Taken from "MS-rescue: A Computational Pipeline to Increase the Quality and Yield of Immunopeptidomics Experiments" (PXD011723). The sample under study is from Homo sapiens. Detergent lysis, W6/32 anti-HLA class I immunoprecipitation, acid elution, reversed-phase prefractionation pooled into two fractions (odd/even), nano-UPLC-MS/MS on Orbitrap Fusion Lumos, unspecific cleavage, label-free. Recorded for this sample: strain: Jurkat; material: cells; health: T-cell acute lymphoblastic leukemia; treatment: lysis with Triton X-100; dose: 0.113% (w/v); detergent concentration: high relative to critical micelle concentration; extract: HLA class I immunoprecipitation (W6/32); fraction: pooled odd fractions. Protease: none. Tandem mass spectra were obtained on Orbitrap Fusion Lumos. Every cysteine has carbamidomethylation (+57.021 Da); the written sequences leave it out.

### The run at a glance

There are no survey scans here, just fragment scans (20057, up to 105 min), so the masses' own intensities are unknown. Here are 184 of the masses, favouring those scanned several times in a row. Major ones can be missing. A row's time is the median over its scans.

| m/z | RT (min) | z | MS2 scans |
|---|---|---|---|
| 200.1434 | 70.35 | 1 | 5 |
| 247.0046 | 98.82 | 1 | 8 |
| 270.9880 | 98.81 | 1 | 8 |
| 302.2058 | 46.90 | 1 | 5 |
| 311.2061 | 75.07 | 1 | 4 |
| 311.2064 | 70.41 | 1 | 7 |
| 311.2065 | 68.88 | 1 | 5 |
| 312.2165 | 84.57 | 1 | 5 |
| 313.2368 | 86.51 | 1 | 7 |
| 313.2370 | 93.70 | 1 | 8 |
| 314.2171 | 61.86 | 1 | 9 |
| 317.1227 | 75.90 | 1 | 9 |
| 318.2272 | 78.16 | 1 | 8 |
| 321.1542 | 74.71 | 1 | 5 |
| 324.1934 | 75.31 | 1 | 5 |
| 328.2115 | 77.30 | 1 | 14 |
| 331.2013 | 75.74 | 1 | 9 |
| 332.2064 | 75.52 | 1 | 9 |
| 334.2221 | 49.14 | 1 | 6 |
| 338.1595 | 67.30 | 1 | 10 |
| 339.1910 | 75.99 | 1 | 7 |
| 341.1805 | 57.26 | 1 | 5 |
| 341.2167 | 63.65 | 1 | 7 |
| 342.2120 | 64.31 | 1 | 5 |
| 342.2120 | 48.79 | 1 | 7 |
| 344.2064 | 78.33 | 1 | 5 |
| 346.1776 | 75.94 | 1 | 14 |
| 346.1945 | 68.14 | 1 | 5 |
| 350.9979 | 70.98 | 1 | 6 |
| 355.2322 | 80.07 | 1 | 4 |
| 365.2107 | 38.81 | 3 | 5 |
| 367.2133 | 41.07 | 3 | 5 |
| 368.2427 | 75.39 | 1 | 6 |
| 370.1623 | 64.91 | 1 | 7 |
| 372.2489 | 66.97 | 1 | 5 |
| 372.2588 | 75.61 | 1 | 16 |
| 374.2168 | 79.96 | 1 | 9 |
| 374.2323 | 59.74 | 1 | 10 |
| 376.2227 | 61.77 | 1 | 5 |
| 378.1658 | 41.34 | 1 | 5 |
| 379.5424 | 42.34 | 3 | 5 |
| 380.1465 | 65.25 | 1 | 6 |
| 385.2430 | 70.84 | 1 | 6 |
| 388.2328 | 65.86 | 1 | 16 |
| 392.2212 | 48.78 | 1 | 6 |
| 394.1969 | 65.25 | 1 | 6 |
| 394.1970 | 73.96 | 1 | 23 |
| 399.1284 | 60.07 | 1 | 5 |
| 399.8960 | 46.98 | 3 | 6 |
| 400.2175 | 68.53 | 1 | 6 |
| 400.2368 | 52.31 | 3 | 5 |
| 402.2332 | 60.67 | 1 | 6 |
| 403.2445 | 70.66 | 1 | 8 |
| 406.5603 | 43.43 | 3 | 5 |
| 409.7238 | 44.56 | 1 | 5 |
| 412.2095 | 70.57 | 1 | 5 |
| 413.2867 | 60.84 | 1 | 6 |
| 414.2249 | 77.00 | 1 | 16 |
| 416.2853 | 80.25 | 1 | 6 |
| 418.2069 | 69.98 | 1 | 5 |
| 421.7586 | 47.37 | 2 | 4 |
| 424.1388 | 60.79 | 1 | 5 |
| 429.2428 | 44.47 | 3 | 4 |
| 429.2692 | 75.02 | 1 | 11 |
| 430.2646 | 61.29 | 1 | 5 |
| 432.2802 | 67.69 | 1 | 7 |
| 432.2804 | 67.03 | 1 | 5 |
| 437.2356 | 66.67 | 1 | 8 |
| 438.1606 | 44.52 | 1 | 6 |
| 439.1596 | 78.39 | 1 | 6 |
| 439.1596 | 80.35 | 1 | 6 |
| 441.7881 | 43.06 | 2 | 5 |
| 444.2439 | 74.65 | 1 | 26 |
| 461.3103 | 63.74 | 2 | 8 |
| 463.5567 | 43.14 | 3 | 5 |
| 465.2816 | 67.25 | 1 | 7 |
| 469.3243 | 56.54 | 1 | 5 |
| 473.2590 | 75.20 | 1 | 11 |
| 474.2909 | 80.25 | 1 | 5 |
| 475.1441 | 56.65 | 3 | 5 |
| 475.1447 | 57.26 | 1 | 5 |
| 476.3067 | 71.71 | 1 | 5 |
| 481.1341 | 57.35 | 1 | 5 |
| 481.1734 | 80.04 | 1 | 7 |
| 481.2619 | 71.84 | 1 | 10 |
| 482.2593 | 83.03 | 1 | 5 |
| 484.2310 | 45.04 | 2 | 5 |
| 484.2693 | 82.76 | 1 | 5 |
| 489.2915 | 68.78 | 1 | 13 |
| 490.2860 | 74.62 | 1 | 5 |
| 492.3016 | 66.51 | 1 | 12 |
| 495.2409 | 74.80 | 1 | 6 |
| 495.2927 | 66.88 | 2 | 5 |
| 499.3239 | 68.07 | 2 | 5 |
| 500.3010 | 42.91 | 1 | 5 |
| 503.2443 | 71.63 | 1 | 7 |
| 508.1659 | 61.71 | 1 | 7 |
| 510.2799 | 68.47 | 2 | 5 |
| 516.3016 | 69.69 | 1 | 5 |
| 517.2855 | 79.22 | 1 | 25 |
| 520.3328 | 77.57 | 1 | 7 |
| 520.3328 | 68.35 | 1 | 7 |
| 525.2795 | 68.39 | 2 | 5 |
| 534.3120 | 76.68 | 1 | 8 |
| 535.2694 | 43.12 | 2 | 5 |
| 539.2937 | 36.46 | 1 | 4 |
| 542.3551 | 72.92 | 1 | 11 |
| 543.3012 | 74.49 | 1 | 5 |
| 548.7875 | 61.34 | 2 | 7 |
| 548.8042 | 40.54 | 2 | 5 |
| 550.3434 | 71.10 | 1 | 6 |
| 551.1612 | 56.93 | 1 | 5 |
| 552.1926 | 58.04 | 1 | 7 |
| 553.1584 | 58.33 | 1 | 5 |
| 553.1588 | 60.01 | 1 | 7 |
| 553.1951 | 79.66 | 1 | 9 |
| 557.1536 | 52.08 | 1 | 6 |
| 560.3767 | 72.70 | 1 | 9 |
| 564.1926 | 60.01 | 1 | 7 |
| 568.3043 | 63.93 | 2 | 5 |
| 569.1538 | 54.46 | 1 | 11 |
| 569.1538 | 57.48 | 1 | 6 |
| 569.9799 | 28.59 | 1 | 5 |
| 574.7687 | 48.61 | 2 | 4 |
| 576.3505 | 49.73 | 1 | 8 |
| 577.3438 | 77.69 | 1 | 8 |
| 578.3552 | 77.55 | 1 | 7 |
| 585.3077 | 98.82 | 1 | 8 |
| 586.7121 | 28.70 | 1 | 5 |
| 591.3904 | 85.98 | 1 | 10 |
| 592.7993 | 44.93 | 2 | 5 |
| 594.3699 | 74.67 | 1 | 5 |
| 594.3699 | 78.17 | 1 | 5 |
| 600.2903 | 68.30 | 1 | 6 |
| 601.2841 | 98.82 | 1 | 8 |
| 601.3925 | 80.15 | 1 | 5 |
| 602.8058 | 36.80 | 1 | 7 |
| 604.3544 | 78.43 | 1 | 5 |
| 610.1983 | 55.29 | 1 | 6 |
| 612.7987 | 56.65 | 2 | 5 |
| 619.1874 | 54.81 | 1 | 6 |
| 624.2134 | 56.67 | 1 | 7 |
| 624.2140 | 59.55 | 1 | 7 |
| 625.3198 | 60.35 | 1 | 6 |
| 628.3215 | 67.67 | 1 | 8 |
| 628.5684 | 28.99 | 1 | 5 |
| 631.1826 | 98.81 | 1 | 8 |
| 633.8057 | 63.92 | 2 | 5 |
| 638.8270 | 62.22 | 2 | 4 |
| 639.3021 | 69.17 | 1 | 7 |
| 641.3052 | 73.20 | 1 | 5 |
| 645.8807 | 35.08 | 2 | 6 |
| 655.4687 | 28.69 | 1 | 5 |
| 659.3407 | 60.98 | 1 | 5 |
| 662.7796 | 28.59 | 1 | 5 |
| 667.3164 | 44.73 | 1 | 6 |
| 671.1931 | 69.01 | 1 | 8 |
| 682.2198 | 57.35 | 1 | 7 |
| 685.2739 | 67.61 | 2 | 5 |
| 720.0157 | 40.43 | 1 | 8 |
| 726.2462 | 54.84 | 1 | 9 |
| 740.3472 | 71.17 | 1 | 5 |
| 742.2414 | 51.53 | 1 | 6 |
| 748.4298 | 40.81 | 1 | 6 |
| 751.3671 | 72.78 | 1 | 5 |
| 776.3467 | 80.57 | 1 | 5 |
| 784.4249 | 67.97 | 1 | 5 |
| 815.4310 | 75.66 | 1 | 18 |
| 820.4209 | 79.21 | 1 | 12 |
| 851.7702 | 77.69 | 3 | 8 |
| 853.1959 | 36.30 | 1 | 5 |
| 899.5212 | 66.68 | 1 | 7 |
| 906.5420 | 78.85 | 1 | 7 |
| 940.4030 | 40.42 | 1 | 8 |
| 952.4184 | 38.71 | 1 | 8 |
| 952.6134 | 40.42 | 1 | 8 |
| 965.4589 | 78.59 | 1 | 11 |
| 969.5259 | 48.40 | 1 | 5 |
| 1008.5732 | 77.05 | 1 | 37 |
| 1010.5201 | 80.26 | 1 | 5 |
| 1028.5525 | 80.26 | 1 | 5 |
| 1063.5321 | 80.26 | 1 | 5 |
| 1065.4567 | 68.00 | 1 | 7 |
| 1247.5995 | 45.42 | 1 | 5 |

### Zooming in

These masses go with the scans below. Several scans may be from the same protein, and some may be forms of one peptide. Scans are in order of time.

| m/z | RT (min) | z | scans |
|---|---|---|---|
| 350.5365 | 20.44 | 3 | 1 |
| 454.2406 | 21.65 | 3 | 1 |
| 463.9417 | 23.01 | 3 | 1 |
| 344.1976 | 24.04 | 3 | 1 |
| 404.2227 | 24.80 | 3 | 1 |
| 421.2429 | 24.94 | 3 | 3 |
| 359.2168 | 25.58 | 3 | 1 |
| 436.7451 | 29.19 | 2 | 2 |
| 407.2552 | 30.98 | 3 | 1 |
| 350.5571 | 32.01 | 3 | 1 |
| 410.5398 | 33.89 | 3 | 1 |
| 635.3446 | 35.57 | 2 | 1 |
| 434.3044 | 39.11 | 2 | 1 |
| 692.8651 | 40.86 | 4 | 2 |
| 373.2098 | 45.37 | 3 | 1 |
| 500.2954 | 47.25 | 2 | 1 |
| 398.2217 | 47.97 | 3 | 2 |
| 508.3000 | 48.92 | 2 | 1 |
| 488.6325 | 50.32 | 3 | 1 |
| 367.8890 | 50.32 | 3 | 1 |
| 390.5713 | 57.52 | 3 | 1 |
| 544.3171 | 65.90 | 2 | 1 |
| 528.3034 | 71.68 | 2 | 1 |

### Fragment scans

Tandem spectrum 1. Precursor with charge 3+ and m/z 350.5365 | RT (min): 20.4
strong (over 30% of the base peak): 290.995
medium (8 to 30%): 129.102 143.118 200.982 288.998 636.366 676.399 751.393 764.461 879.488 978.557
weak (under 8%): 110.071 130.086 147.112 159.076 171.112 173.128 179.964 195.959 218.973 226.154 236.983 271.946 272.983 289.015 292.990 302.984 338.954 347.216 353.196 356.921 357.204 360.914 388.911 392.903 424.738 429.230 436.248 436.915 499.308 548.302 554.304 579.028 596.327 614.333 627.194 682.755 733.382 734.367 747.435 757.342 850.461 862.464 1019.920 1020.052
Assignments:
ion	m/z
y1+ +K	147.11
y5++	347.22
y6+ +A	764.46
y7+ +D	879.49
y8+ +V	978.56
b2+ +AV	171.11
y1-H2O+	129.10
y1-NH3+	130.09
y5-NH3+	676.40
y6-NH3+	747.44
y7-NH3+	862.46
a2+	143.12
immonium H	110.07
Best hit: AVDAPRRHK (confidence 0.98)
Source protein: Insulin-degrading enzyme (IDE, P14735)

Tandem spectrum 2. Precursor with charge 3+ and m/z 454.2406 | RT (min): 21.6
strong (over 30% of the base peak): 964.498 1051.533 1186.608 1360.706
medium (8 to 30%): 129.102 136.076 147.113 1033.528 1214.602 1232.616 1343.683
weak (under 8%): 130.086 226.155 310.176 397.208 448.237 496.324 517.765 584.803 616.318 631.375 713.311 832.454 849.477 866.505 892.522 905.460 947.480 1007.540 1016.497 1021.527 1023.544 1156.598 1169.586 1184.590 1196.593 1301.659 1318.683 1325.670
Assignments:
ion	m/z
y1+ +K	147.11
y2+ +Y	310.18
y3+ +S	397.21
y6+ +SND	713.31
b7+	849.48
b8+ +D	964.50
b9+ +S	1051.53
b10+ +Y	1214.60
y1-H2O+	129.10
y1-NH3+	130.09
y10-H2O+	1186.61
b5-NH3+	631.38
b7-NH3+	832.45
b8-NH3+	947.48
b9-H2O+	1033.53
b9-NH3++	517.77
b10-H2O+	1196.59
a9+	1023.54
precursor-H2O+++	448.24
precursor+	1360.71
immonium Y	136.08
Best hit: RVRVHSNDSYK (confidence 0.99)
Source protein: WD repeat-containing protein 89 (WDR89, Q96FK6)

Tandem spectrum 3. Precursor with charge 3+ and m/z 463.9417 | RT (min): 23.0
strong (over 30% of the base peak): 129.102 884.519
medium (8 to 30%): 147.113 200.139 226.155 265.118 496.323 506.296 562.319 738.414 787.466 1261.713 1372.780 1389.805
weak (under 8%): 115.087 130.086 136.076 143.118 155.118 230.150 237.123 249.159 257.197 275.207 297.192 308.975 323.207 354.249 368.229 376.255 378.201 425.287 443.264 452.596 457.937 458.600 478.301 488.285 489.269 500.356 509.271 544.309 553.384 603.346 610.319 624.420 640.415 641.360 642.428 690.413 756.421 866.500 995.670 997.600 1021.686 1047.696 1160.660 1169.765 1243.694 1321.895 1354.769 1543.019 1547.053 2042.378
Assignments:
ion	m/z
y1+ +K	147.11
y2+ +K	275.21
y3+ +T	376.26
y5+ +GE	562.32
y6+ +K	690.41
y7+ +P	787.47
y8+ +P	884.52
y9+ +I	997.60
y10+ +Y	1160.66
y11+ +T	1261.71
b2+ +KT	230.15
b4+ +YI	506.30
b5+ +P	603.35
b8++ +PKG	443.26
b11+ +ETK	1243.69
y1-H2O+	129.10
y1-NH3+	130.09
y2-H2O+	257.20
y5-H2O+	544.31
y8-H2O+	866.50
b4-H2O+	488.29
b4-NH3+	489.27
a4+	478.30
precursor-H2O+++	457.94
precursor+	1389.81
internal PPK	323.21
internal TYI	378.20
internal PPKGE	509.27
internal PPKGET	610.32
internal PKGETK	641.36
immonium Y	136.08
Best hit: KTYIPPKGETKK (confidence 0.99)
Source protein: High mobility group protein B1 (HMGB1, P09429) (or a close relative)

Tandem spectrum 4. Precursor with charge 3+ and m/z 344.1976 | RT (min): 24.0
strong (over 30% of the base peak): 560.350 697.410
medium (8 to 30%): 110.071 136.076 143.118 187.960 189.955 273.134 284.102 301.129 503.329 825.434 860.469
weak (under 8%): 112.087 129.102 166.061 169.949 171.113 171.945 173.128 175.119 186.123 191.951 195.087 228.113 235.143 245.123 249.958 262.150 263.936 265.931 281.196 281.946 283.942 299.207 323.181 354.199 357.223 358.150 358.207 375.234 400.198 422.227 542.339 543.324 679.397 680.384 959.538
Assignments:
ion	m/z
y1+ +R	175.12
y2+ +S	262.15
y3+ +I	375.23
y4+ +K	503.33
y5+ +G	560.35
y6+ +H	697.41
y7+ +Y	860.47
y8+ +V	959.54
b2+ +AV	171.11
y2-NH3+	245.12
y3-H2O+	357.22
y3-NH3+	358.21
y5-H2O+	542.34
y5-NH3+	543.32
y6-H2O+	679.40
y6-NH3+	680.38
y7-NH3++	422.23
a2+	143.12
internal GK	186.12
internal HG	195.09
internal YH-CO	273.13
internal GKI	299.21
internal YH	301.13
internal HGK	323.18
internal YHG	358.15
internal VYH	400.20
immonium H	110.07
immonium R-NH3	112.09
immonium Y	136.08
Best hit: AVYHGKISR (confidence 0.99)
Source protein: SH2 domain-containing protein 1A (SH2D1A, O60880)

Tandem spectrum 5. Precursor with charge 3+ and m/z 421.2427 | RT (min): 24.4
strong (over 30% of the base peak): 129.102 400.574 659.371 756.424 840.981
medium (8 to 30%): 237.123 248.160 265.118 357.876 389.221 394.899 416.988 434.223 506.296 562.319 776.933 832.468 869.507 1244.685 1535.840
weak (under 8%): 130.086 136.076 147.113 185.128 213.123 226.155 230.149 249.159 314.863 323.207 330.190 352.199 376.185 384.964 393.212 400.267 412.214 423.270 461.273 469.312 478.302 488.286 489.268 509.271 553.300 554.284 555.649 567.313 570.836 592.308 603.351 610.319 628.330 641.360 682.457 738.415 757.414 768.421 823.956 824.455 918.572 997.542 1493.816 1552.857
Relative to scan 3, this peptide measures about 128.10 Da lighter. The peaks in common include scan 3's b2+, b4+, b5+ and y1+. Shifted by that mass: scan 3's y3+ to 248.16 (y2+ here), y5+ to 434.22 (y4+ here), y6+ to 562.32 (y5+ here), y7+ to 659.37 (y6+ here), y8+ to 756.42 (y7+ here).
Assignments:
ion	m/z
y1+ +K	147.11
y2+ +T	248.16
y4+ +GE	434.22
y5+ +K	562.32
y6+ +P	659.37
y6++	330.19
y7+ +P	756.42
y8+ +I	869.51
y10++ +TY	567.31
b2+ +KT	230.15
b3+ +Y	393.21
b4+ +I	506.30
b5+ +P	603.35
y1-H2O+	129.10
y1-NH3+	130.09
y6-H2O+	641.36
y7-H2O+	738.42
b2-NH3+	213.12
b3-NH3+	376.19
b4-H2O+	488.29
b4-NH3+	489.27
b9-NH3+	997.54
a4+	478.30
internal PPK	323.21
internal PPKGE	509.27
internal PPKGET	610.32
immonium Y	136.08
Best hit: KTYIPPKGETK (confidence 0.99)
Source protein: High mobility group protein B1 (HMGB1, P09429) (or a close relative)

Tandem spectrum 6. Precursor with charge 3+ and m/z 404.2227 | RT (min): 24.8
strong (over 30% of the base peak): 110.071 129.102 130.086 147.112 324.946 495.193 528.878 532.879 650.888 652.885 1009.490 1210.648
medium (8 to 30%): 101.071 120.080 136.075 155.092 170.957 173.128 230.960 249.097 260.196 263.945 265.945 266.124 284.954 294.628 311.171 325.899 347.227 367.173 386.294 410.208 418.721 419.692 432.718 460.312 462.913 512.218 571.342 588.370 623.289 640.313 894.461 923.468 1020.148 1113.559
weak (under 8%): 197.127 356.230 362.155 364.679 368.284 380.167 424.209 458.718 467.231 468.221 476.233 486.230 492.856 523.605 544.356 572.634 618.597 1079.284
Assignments:
ion	m/z
y1+ +K	147.11
y2+ +I	260.20
y3+ +S	347.23
y4+ +I	460.31
y5+ +Q	588.37
b2+ +HQ	266.12
b3+ +N	380.17
b4+ +D	495.19
b5+ +K	623.29
b7++ +QI	432.72
b8++ +S	476.23
y1-H2O+	129.10
y1-NH3+	130.09
y5-NH3+	571.34
b2-NH3+	249.10
b3-H2O+	362.16
b6-H2O++	367.17
b7-NH3++	424.21
b8-H2O++	467.23
precursor+	1210.65
internal QNDK	486.23
immonium Q	101.07
immonium H	110.07
Best hit: HQNDKQISIK (confidence 0.99)
Source protein: Histone acetyltransferase KAT6A (KAT6A, Q92794)

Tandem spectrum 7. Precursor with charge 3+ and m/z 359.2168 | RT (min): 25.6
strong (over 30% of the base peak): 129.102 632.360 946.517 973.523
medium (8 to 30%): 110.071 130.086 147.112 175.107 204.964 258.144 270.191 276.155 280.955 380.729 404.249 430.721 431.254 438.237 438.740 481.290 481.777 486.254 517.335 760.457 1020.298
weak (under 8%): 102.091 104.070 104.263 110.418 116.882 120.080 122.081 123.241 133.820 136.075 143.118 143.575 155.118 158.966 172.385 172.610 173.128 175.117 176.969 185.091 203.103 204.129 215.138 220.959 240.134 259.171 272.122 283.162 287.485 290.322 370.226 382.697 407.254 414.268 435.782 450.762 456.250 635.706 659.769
Assignments:
ion	m/z
y1+ +K	147.11
y2+ +E	276.16
y3+ +K	404.25
y4+ +L	517.34
y4++	259.17
y5+ +D	632.36
y6+ +K	760.46
y6++	380.73
y7++ +T	431.25
y8++ +T	481.78
b2+ +IT	215.14
y1-H2O+	129.10
y1-NH3+	130.09
y2-H2O+	258.14
internal DLKE	486.25
Best hit: ITTKDLKEK (confidence 0.99)
Source protein: Prothymosin alpha (PTMA, P06454)

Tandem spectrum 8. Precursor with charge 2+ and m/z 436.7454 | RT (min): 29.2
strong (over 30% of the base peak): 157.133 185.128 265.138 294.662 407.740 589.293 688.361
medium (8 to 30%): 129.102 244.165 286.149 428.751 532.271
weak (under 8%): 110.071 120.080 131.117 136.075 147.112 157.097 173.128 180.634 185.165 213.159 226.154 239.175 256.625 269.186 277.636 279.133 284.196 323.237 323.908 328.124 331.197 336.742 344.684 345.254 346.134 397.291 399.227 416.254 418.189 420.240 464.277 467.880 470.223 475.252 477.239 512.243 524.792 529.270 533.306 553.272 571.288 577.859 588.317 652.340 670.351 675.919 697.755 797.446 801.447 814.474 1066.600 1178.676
Assignments:
ion	m/z
y1+ +K	147.11
y2+ +P	244.17
y3+ +S	331.20
y5+ +GS	475.25
y6+ +G	532.27
y7+ +G	589.29
y8+ +V	688.36
y8++	344.68
y9+ +L	801.45
b2+ +AL	185.13
b3+ +V	284.20
y1-H2O+	129.10
y2-H2O+	226.15
y7-H2O+	571.29
y8-H2O+	670.35
a2+	157.13
internal VG	157.10
internal LV-CO	185.17
internal LV	213.16
Best hit: ALVGGGSSPK (confidence 0.99)
Source protein: WD repeat domain phosphoinositide-interacting protein 4 (WDR45, Q9Y484)

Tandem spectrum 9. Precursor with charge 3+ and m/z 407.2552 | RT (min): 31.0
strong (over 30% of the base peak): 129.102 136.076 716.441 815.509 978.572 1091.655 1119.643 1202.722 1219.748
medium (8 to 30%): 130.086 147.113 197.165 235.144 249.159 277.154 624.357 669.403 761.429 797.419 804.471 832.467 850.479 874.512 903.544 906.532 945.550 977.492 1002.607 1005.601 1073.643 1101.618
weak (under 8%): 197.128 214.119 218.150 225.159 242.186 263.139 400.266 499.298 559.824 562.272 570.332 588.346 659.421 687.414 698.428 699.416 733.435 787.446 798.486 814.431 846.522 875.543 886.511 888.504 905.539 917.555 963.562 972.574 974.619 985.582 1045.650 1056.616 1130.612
Assignments:
ion	m/z
y1+ +K	147.11
y2+ +A	218.15
y6+	659.42
y7+ +G	716.44
y8+ +V	815.51
y9+ +Y	978.57
y10+ +L	1091.66
b2+ +KL	242.19
b7+	804.47
b8+ +V	903.54
b9+ +V	1002.61
b10+ +A	1073.64
y1-H2O+	129.10
y1-NH3+	130.09
y7-H2O+	698.43
y7-NH3+	699.42
y8-NH3+	798.49
b2-NH3+	225.16
b7-NH3+	787.45
b8-NH3+	886.51
b9-NH3+	985.58
b10-NH3+	1056.62
a8+	875.54
a9+	974.62
a10+	1045.65
precursor+	1219.75
internal YV-CO	235.14
internal LY-CO	249.16
internal YV	263.14
internal LY	277.15
immonium Y	136.08
Best hit: KLYVGSRVVAK (confidence 0.99)
Source protein: Histone-lysine N-methyltransferase SETDB1 (SETDB1, Q15047)

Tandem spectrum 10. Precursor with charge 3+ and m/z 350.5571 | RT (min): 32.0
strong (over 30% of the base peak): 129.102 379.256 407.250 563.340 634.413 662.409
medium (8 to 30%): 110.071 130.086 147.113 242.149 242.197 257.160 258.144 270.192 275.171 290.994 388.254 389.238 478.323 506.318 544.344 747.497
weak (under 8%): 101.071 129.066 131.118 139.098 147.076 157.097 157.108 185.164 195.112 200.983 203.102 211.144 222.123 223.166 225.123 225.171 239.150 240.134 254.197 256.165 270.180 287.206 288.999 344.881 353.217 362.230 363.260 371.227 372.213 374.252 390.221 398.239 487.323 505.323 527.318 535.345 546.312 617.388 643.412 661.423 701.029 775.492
Assignments:
ion	m/z
y1+ +K	147.11
y2+ +Q	275.17
y3+ +L	388.25
y4+ +V	487.32
y5+ +G	544.34
y6+ +V	643.41
b2+ +RL	270.19
b3+ +H	407.25
b4+ +V	506.32
b5+ +G	563.34
b6+ +V	662.41
b7+ +L	775.49
y1-H2O+	129.10
y1-NH3+	130.09
y2-H2O+	257.16
y2-NH3+	258.14
y3-NH3+	371.23
y5-NH3+	527.32
b3-H2O+	389.24
b3-NH3+	390.22
b5-NH3+	546.31
a2+	242.20
a3+	379.26
a4+	478.32
a5+	535.35
a6+	634.41
a7+	747.50
precursor-NH3+++	344.88
internal VG	157.10
internal LQ	242.15
internal VGV	256.17
internal GVL	270.18
internal GVLQ	398.24
immonium Q	101.07
immonium H	110.07
Best hit: RLHVGVLQK (confidence 0.99)
Source protein: DNA repair and recombination protein RAD54-like (RAD54L, Q92698)

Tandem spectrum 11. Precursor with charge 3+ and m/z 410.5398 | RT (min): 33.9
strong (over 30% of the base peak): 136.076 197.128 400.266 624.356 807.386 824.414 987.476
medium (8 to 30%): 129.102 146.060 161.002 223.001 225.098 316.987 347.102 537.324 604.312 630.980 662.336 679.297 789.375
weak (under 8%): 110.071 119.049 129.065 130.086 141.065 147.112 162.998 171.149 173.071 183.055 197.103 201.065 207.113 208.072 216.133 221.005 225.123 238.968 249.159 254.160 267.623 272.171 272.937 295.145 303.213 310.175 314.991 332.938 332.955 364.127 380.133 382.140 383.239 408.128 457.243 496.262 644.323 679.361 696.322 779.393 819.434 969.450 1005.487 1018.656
Assignments: no ion series assigned
Best hit: unassigned

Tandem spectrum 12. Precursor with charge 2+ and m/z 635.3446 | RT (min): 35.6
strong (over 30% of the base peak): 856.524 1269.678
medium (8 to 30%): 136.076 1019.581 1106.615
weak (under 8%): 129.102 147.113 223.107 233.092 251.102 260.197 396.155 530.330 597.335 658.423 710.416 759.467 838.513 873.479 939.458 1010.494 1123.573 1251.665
Assignments:
ion	m/z
y1+ +K	147.11
y2+ +L	260.20
y5+ +QAA	530.33
y6+ +K	658.42
y7+ +T	759.47
y8+ +P	856.52
y9+ +Y	1019.58
y10+ +S	1106.62
b2+ +YS	251.10
b8+	939.46
b9+ +A	1010.49
b10+ +L	1123.57
y1-H2O+	129.10
y8-H2O+	838.51
b2-H2O+	233.09
b3-H2O+	396.16
a2+	223.11
precursor+	1269.68
internal PTKQAA	597.34
immonium Y	136.08
Best hit: YSYPTKQAALK (confidence 0.99)
Source protein: Sodium-coupled neutral amino acid symporter 2 (SLC38A2, Q96QD8)

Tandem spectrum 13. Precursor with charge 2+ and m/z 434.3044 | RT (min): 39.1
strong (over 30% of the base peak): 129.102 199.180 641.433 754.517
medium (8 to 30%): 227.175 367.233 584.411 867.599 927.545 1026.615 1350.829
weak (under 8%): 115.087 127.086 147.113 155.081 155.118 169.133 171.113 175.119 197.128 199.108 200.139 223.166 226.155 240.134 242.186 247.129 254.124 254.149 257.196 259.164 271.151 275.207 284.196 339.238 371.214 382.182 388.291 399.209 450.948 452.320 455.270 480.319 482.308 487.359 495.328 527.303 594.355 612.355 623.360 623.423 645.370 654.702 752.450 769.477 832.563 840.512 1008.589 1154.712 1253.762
Assignments:
ion	m/z
y1+ +K	147.11
y2+ +K	275.21
y3+ +L	388.29
y4+ +V	487.36
y5+ +P	584.41
y6+ +G	641.43
y7+ +L	754.52
b2+ +LL	227.18
b3+ +G	284.20
b5+ +PV	480.32
y1-H2O+	129.10
y2-H2O+	257.20
a2+	199.18
a5+	452.32
precursor+	867.60
internal GP-CO	127.09
internal GP	155.08
internal PV-CO	169.13
internal LG	171.11
internal PV	197.13
internal LK	242.19
internal GPV	254.15
internal LGPV	367.23
Best hit: LLGPVLKK (confidence 0.99)
Source protein: Inositol hexakisphosphate kinase 2 (IP6K2, Q9UHH9)

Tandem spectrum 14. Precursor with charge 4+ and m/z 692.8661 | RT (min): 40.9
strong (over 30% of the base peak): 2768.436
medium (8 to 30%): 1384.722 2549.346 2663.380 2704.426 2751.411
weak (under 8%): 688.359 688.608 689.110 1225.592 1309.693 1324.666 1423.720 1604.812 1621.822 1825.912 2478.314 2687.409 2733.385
Assignments:
ion	m/z
b9+	1225.59
b10+ +V	1324.67
b11+ +V	1423.72
b13+ +PT	1621.82
b15+ +FG	1825.91
b21+	2478.31
b22+ +A	2549.35
b23+ +N	2663.38
precursor-H2O++++	688.36
precursor-NH3++++	688.61
precursor++	1384.72
precursor+	2768.44
Best hit: M[Oxidation]QYNRRFVNVVPTFGKKKGPNANS (confidence 0.90)
Source protein: Ubiquitin-like FUBI-ribosomal protein eS30 fusion protein (FAU, P62861)

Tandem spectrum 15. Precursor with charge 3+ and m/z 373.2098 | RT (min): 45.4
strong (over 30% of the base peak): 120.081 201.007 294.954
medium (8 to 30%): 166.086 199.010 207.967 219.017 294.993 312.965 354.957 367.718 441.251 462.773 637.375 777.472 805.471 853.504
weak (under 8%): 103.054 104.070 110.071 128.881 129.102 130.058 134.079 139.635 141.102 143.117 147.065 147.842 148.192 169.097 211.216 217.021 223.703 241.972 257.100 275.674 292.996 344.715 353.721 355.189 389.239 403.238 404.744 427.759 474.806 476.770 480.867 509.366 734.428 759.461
Assignments:
ion	m/z
y1+ +F	166.09
b2+ +AP	169.10
b5++ +KRP	275.67
b7+ +PS	734.43
b7++	367.72
b8+ +A	805.47
b8++	403.24
b9++ +F	476.77
a2+	141.10
a8+	777.47
immonium F	120.08
Best hit: APKRPPSAFF (confidence 0.98)
Source protein: High mobility group protein B1 (HMGB1, P09429) (or a close relative)

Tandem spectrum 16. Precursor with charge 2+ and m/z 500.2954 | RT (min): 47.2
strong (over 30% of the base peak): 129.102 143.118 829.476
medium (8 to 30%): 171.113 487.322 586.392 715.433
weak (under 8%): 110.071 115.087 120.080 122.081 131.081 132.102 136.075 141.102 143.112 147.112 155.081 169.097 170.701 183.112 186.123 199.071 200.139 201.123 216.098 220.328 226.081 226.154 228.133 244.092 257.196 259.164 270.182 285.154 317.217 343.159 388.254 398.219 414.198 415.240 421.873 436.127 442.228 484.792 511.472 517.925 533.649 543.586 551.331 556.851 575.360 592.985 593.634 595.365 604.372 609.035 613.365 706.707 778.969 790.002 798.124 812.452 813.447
Assignments:
ion	m/z
y1+ +K	147.11
y3+ +GI	317.22
y4+ +A	388.25
y5+ +V	487.32
y6+ +V	586.39
y7+ +E	715.43
y8+ +N	829.48
y8++	415.24
b2+ +AV	171.11
b3+ +N	285.15
b4+ +E	414.20
y1-H2O+	129.10
y8-NH3+	812.45
a2+	143.12
internal NE-CO	216.10
internal NE-H2O	226.08
internal VAG	228.13
internal NE	244.09
internal VVA	270.18
internal VNE	343.16
internal VNEV	442.23
Best hit: AVNEVVAGIK (confidence 0.99)
Source protein: Mortality factor 4-like protein 1 (MORF4L1, Q9UBU8) (or a close relative)

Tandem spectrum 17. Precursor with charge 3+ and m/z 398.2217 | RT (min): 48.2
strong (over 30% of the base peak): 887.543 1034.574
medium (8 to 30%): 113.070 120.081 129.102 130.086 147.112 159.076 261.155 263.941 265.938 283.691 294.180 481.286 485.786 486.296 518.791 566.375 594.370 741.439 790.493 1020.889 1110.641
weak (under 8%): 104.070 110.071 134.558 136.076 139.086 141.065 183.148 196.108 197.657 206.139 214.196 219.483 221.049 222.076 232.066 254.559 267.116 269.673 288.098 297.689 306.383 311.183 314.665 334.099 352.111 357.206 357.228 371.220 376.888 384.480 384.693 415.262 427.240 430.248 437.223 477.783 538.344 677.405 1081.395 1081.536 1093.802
Assignments:
ion	m/z
y1+ +K	147.11
y2+ +F	294.18
y4++ +NI	261.16
y5+ +R	677.41
y6+ +L	790.49
y7+ +P	887.54
y8+ +M[Oxidation]	1034.57
b2+ +GT	159.08
y1-H2O+	129.10
y1-NH3+	130.09
b2-H2O+	141.07
b3-H2O+	288.10
b7-H2O++	384.69
precursor-CH4SO+++	376.89
internal PLRN	481.29
internal PLRNI	594.37
internal PLRNIF	741.44
immonium F	120.08
Best hit: GTM[Oxidation]PLRNIFK (confidence 0.99)
Source protein: Very-long-chain enoyl-CoA reductase (TECR, Q9NZ01)

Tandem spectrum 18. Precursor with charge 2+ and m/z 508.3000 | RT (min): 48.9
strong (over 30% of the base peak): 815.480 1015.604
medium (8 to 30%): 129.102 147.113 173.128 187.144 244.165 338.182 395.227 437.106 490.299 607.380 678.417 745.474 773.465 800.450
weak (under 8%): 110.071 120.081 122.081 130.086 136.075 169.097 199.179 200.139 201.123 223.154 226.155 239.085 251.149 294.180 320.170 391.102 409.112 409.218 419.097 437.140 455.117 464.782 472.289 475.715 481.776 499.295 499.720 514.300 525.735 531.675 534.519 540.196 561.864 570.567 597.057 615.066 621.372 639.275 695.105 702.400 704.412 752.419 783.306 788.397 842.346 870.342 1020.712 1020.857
Assignments:
ion	m/z
y1+ +K	147.11
y2+ +F	294.18
y3+ +T	395.23
y5+ +VI	607.38
y6+ +A	678.42
y7+ +H	815.48
y8++ +L	464.78
b2+ +SL	201.12
b3+ +H	338.18
b4+ +A	409.22
b6+ +VI	621.37
y1-H2O+	129.10
y1-NH3+	130.09
y4-H2O+	490.30
b3-H2O+	320.17
b7-H2O+	704.41
a2+	173.13
precursor-H2O++	499.30
internal LH-CO	223.15
internal LH	251.15
immonium H	110.07
immonium F	120.08
Best hit: SLHAVITFK (confidence 0.99)
Source protein: RNA-binding protein 26 (RBM26, Q5T8P6)

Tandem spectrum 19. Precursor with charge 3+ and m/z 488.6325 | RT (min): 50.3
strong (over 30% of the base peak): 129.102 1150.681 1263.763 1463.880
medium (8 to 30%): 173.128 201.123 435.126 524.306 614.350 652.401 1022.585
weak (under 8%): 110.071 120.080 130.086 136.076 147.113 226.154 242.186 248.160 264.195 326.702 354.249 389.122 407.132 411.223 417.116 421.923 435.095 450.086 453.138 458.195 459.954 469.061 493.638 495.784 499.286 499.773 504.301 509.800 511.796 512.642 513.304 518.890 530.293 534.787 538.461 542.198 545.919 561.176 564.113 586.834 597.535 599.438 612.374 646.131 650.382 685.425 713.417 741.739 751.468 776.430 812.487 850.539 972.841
Assignments:
ion	m/z
y1+ +K	147.11
y2+ +T	248.16
y3+ +Y	411.22
y4+ +I	524.31
y5+ +K	652.40
y5++	326.70
y6+ +V	751.47
y7+ +V	850.54
y9+ +GD	1022.59
y9++	511.80
y10+ +K	1150.68
y11+ +L	1263.76
y11+++	421.92
b2+ +SL	201.12
b6+	614.35
b7+ +V	713.42
b8+ +V	812.49
y1-H2O+	129.10
y1-NH3+	130.09
b12-H2O++	650.38
a2+	173.13
a7+	685.43
precursor+	1463.88
internal LK	242.19
immonium Y	136.08
Best hit: SLLKGDVVKIYTK (confidence 0.99)
Source protein: Guanine nucleotide exchange factor VAV3 (VAV3, Q9UKW4)

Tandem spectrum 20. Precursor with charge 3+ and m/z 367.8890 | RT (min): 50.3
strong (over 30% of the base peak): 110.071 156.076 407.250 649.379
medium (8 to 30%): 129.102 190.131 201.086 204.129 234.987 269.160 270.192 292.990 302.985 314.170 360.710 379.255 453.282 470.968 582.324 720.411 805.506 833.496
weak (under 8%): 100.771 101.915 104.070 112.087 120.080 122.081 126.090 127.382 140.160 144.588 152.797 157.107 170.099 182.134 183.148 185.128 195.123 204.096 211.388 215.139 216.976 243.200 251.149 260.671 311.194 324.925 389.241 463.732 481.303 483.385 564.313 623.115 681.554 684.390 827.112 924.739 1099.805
Assignments:
ion	m/z
y1+ +H	156.08
y2+ +L	269.16
y4+ +AL	453.28
y5+ +E	582.32
b2+ +RL	270.19
b3+ +H	407.25
b3++	204.13
b4++ +I	260.67
b5+ +E	649.38
b6+ +A	720.41
b6++	360.71
b7+ +L	833.50
y2-H2O+	251.15
y5-H2O+	564.31
b3-H2O+	389.24
b3-H2O++	195.12
a3+	379.26
a7+	805.51
internal AL	185.13
internal EA	201.09
internal IEA	314.17
immonium H	110.07
immonium R-NH3	112.09
Best hit: RLHIEALLH (confidence 0.99)
Source protein: Insulin-degrading enzyme (IDE, P14735)

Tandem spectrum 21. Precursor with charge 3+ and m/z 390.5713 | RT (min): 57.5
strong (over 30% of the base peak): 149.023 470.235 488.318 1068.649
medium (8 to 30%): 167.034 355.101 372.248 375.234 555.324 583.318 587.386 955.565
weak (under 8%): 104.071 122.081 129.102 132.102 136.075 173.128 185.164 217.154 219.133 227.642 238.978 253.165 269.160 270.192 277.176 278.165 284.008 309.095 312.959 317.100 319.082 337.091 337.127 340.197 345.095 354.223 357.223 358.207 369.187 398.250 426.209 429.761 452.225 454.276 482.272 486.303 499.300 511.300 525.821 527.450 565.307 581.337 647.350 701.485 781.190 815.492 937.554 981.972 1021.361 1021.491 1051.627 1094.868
Assignments:
ion	m/z
y1+ +L	132.10
y2+ +S	219.13
y3+ +R	375.23
y4+ +L	488.32
y5+ +V	587.39
y7+ +DL	815.49
y8++ +R	486.30
y9+ +P	1068.65
b4+	470.24
b5+ +L	583.32
y3-H2O+	357.22
y3-NH3+	358.21
y9-NH3+	1051.63
y9-H2O++	525.82
b4-H2O+	452.23
b5-H2O+	565.31
a5+	555.32
internal LR	270.19
internal PRD	369.19
internal PRDL	482.27
internal PRDLV	581.34
Best hit: TPRDLVLRSL (confidence 0.99)
Source protein: Unconventional myosin-Ig (MYO1G, B0I1T2)

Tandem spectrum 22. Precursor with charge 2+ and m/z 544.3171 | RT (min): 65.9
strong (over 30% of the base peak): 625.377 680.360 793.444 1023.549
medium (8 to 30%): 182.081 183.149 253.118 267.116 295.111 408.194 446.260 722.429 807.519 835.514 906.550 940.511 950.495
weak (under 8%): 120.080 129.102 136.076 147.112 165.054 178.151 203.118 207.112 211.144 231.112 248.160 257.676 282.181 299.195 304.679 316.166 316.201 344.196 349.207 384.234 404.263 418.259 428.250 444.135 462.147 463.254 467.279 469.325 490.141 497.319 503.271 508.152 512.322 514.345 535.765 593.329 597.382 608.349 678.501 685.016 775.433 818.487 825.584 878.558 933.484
Assignments:
ion	m/z
y1+ +Y	182.08
y2+ +A	253.12
y4+ +PL	463.25
b3+ +RLN	384.23
b4+ +L	497.32
b5+ +Q	625.38
b6+ +P	722.43
b7+ +L	835.51
b7++	418.26
b8+ +A	906.55
b5-NH3+	608.35
b5-NH3++	304.68
b7-NH3+	818.49
a4+	469.33
a5+	597.38
a7+	807.52
a8+	878.56
internal PL-CO	183.15
internal PL	211.14
internal PLA	282.18
immonium Y	136.08
Best hit: RLNLQPLAY (confidence 0.99)
Source protein: Diphthine--ammonia ligase (DPH6, Q7L8W6)

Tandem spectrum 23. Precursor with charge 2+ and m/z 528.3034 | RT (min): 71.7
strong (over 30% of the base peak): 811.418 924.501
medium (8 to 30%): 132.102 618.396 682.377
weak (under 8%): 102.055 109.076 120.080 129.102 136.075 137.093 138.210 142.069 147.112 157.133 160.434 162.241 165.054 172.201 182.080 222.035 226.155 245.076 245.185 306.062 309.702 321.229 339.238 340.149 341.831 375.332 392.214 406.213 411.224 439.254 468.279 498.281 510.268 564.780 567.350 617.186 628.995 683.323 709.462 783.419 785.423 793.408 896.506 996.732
Assignments:
ion	m/z
y1+ +L	132.10
y2+ +L	245.19
b2+ +KP	226.16
b3+ +I	339.24
b4+ +E	468.28
b5+ +V	567.35
b6+ +D	682.38
b7+ +E	811.42
b7++	406.21
b8+ +L	924.50
b3-H2O+	321.23
b7-H2O+	793.41
a7+	783.42
a8+	896.51
internal DE	245.08
internal PIEV	439.25
internal PIEVDE	683.32
immonium E	102.06
Best hit: KPIEVDELL (confidence 0.99)
Source protein: Heat shock factor protein 2 (HSF2, Q03933)

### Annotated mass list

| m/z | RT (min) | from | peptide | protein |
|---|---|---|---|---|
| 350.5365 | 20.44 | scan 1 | AVDAPRRHK | IDE |
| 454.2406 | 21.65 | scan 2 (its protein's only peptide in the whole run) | RVRVHSNDSYK | WDR89 (rests on one peptide) |
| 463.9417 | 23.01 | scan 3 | KTYIPPKGETKK | HMGB1 (or a close relative) |
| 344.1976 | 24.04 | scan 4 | AVYHGKISR | SH2D1A |
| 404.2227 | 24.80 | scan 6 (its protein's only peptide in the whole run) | HQNDKQISIK | KAT6A (rests on one peptide) |
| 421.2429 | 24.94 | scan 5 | KTYIPPKGETK | HMGB1 (or a close relative) |
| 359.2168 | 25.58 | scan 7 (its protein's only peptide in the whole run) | ITTKDLKEK | PTMA (rests on one peptide) |
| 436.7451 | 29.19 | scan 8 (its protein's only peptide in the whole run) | ALVGGGSSPK | WDR45 (rests on one peptide) |
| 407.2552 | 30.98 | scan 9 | KLYVGSRVVAK | SETDB1 |
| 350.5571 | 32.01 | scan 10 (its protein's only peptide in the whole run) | RLHVGVLQK | RAD54L (rests on one peptide) |
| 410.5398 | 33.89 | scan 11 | unassigned | - |
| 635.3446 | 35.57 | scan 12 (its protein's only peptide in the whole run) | YSYPTKQAALK | SLC38A2 (rests on one peptide) |
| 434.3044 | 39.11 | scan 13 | LLGPVLKK | IP6K2 |
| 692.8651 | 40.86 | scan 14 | M[Oxidation]QYNRRFVNVVPTFGKKKGPNANS | FAU |
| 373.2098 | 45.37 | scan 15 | APKRPPSAFF | HMGB1 (or a close relative) |
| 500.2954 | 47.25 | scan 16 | AVNEVVAGIK | MORF4L1 (or a close relative) |
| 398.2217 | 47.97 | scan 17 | GTM[Oxidation]PLRNIFK | TECR |
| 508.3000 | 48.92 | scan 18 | SLHAVITFK | RBM26 |
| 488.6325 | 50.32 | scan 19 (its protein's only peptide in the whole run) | SLLKGDVVKIYTK | VAV3 (rests on one peptide) |
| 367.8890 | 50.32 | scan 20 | RLHIEALLH | IDE |
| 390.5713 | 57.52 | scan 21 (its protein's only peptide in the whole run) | TPRDLVLRSL | MYO1G (rests on one peptide) |
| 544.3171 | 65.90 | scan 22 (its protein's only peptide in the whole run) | RLNLQPLAY | DPH6 (rests on one peptide) |
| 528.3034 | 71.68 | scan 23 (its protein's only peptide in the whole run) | KPIEVDELL | HSF2 (rests on one peptide) |

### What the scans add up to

- Scans 1 and 20: 2 peptides of Insulin-degrading enzyme (IDE, P14735). These scans cover residues 722-730 and 945-953 of its 1019 residues.
- Scans 3, 5 and 15: 3 peptides of High mobility group protein B1 (HMGB1, P09429). These scans cover residues 76-87 and 94-103 of its 215 residues. Each could also come from a close relative.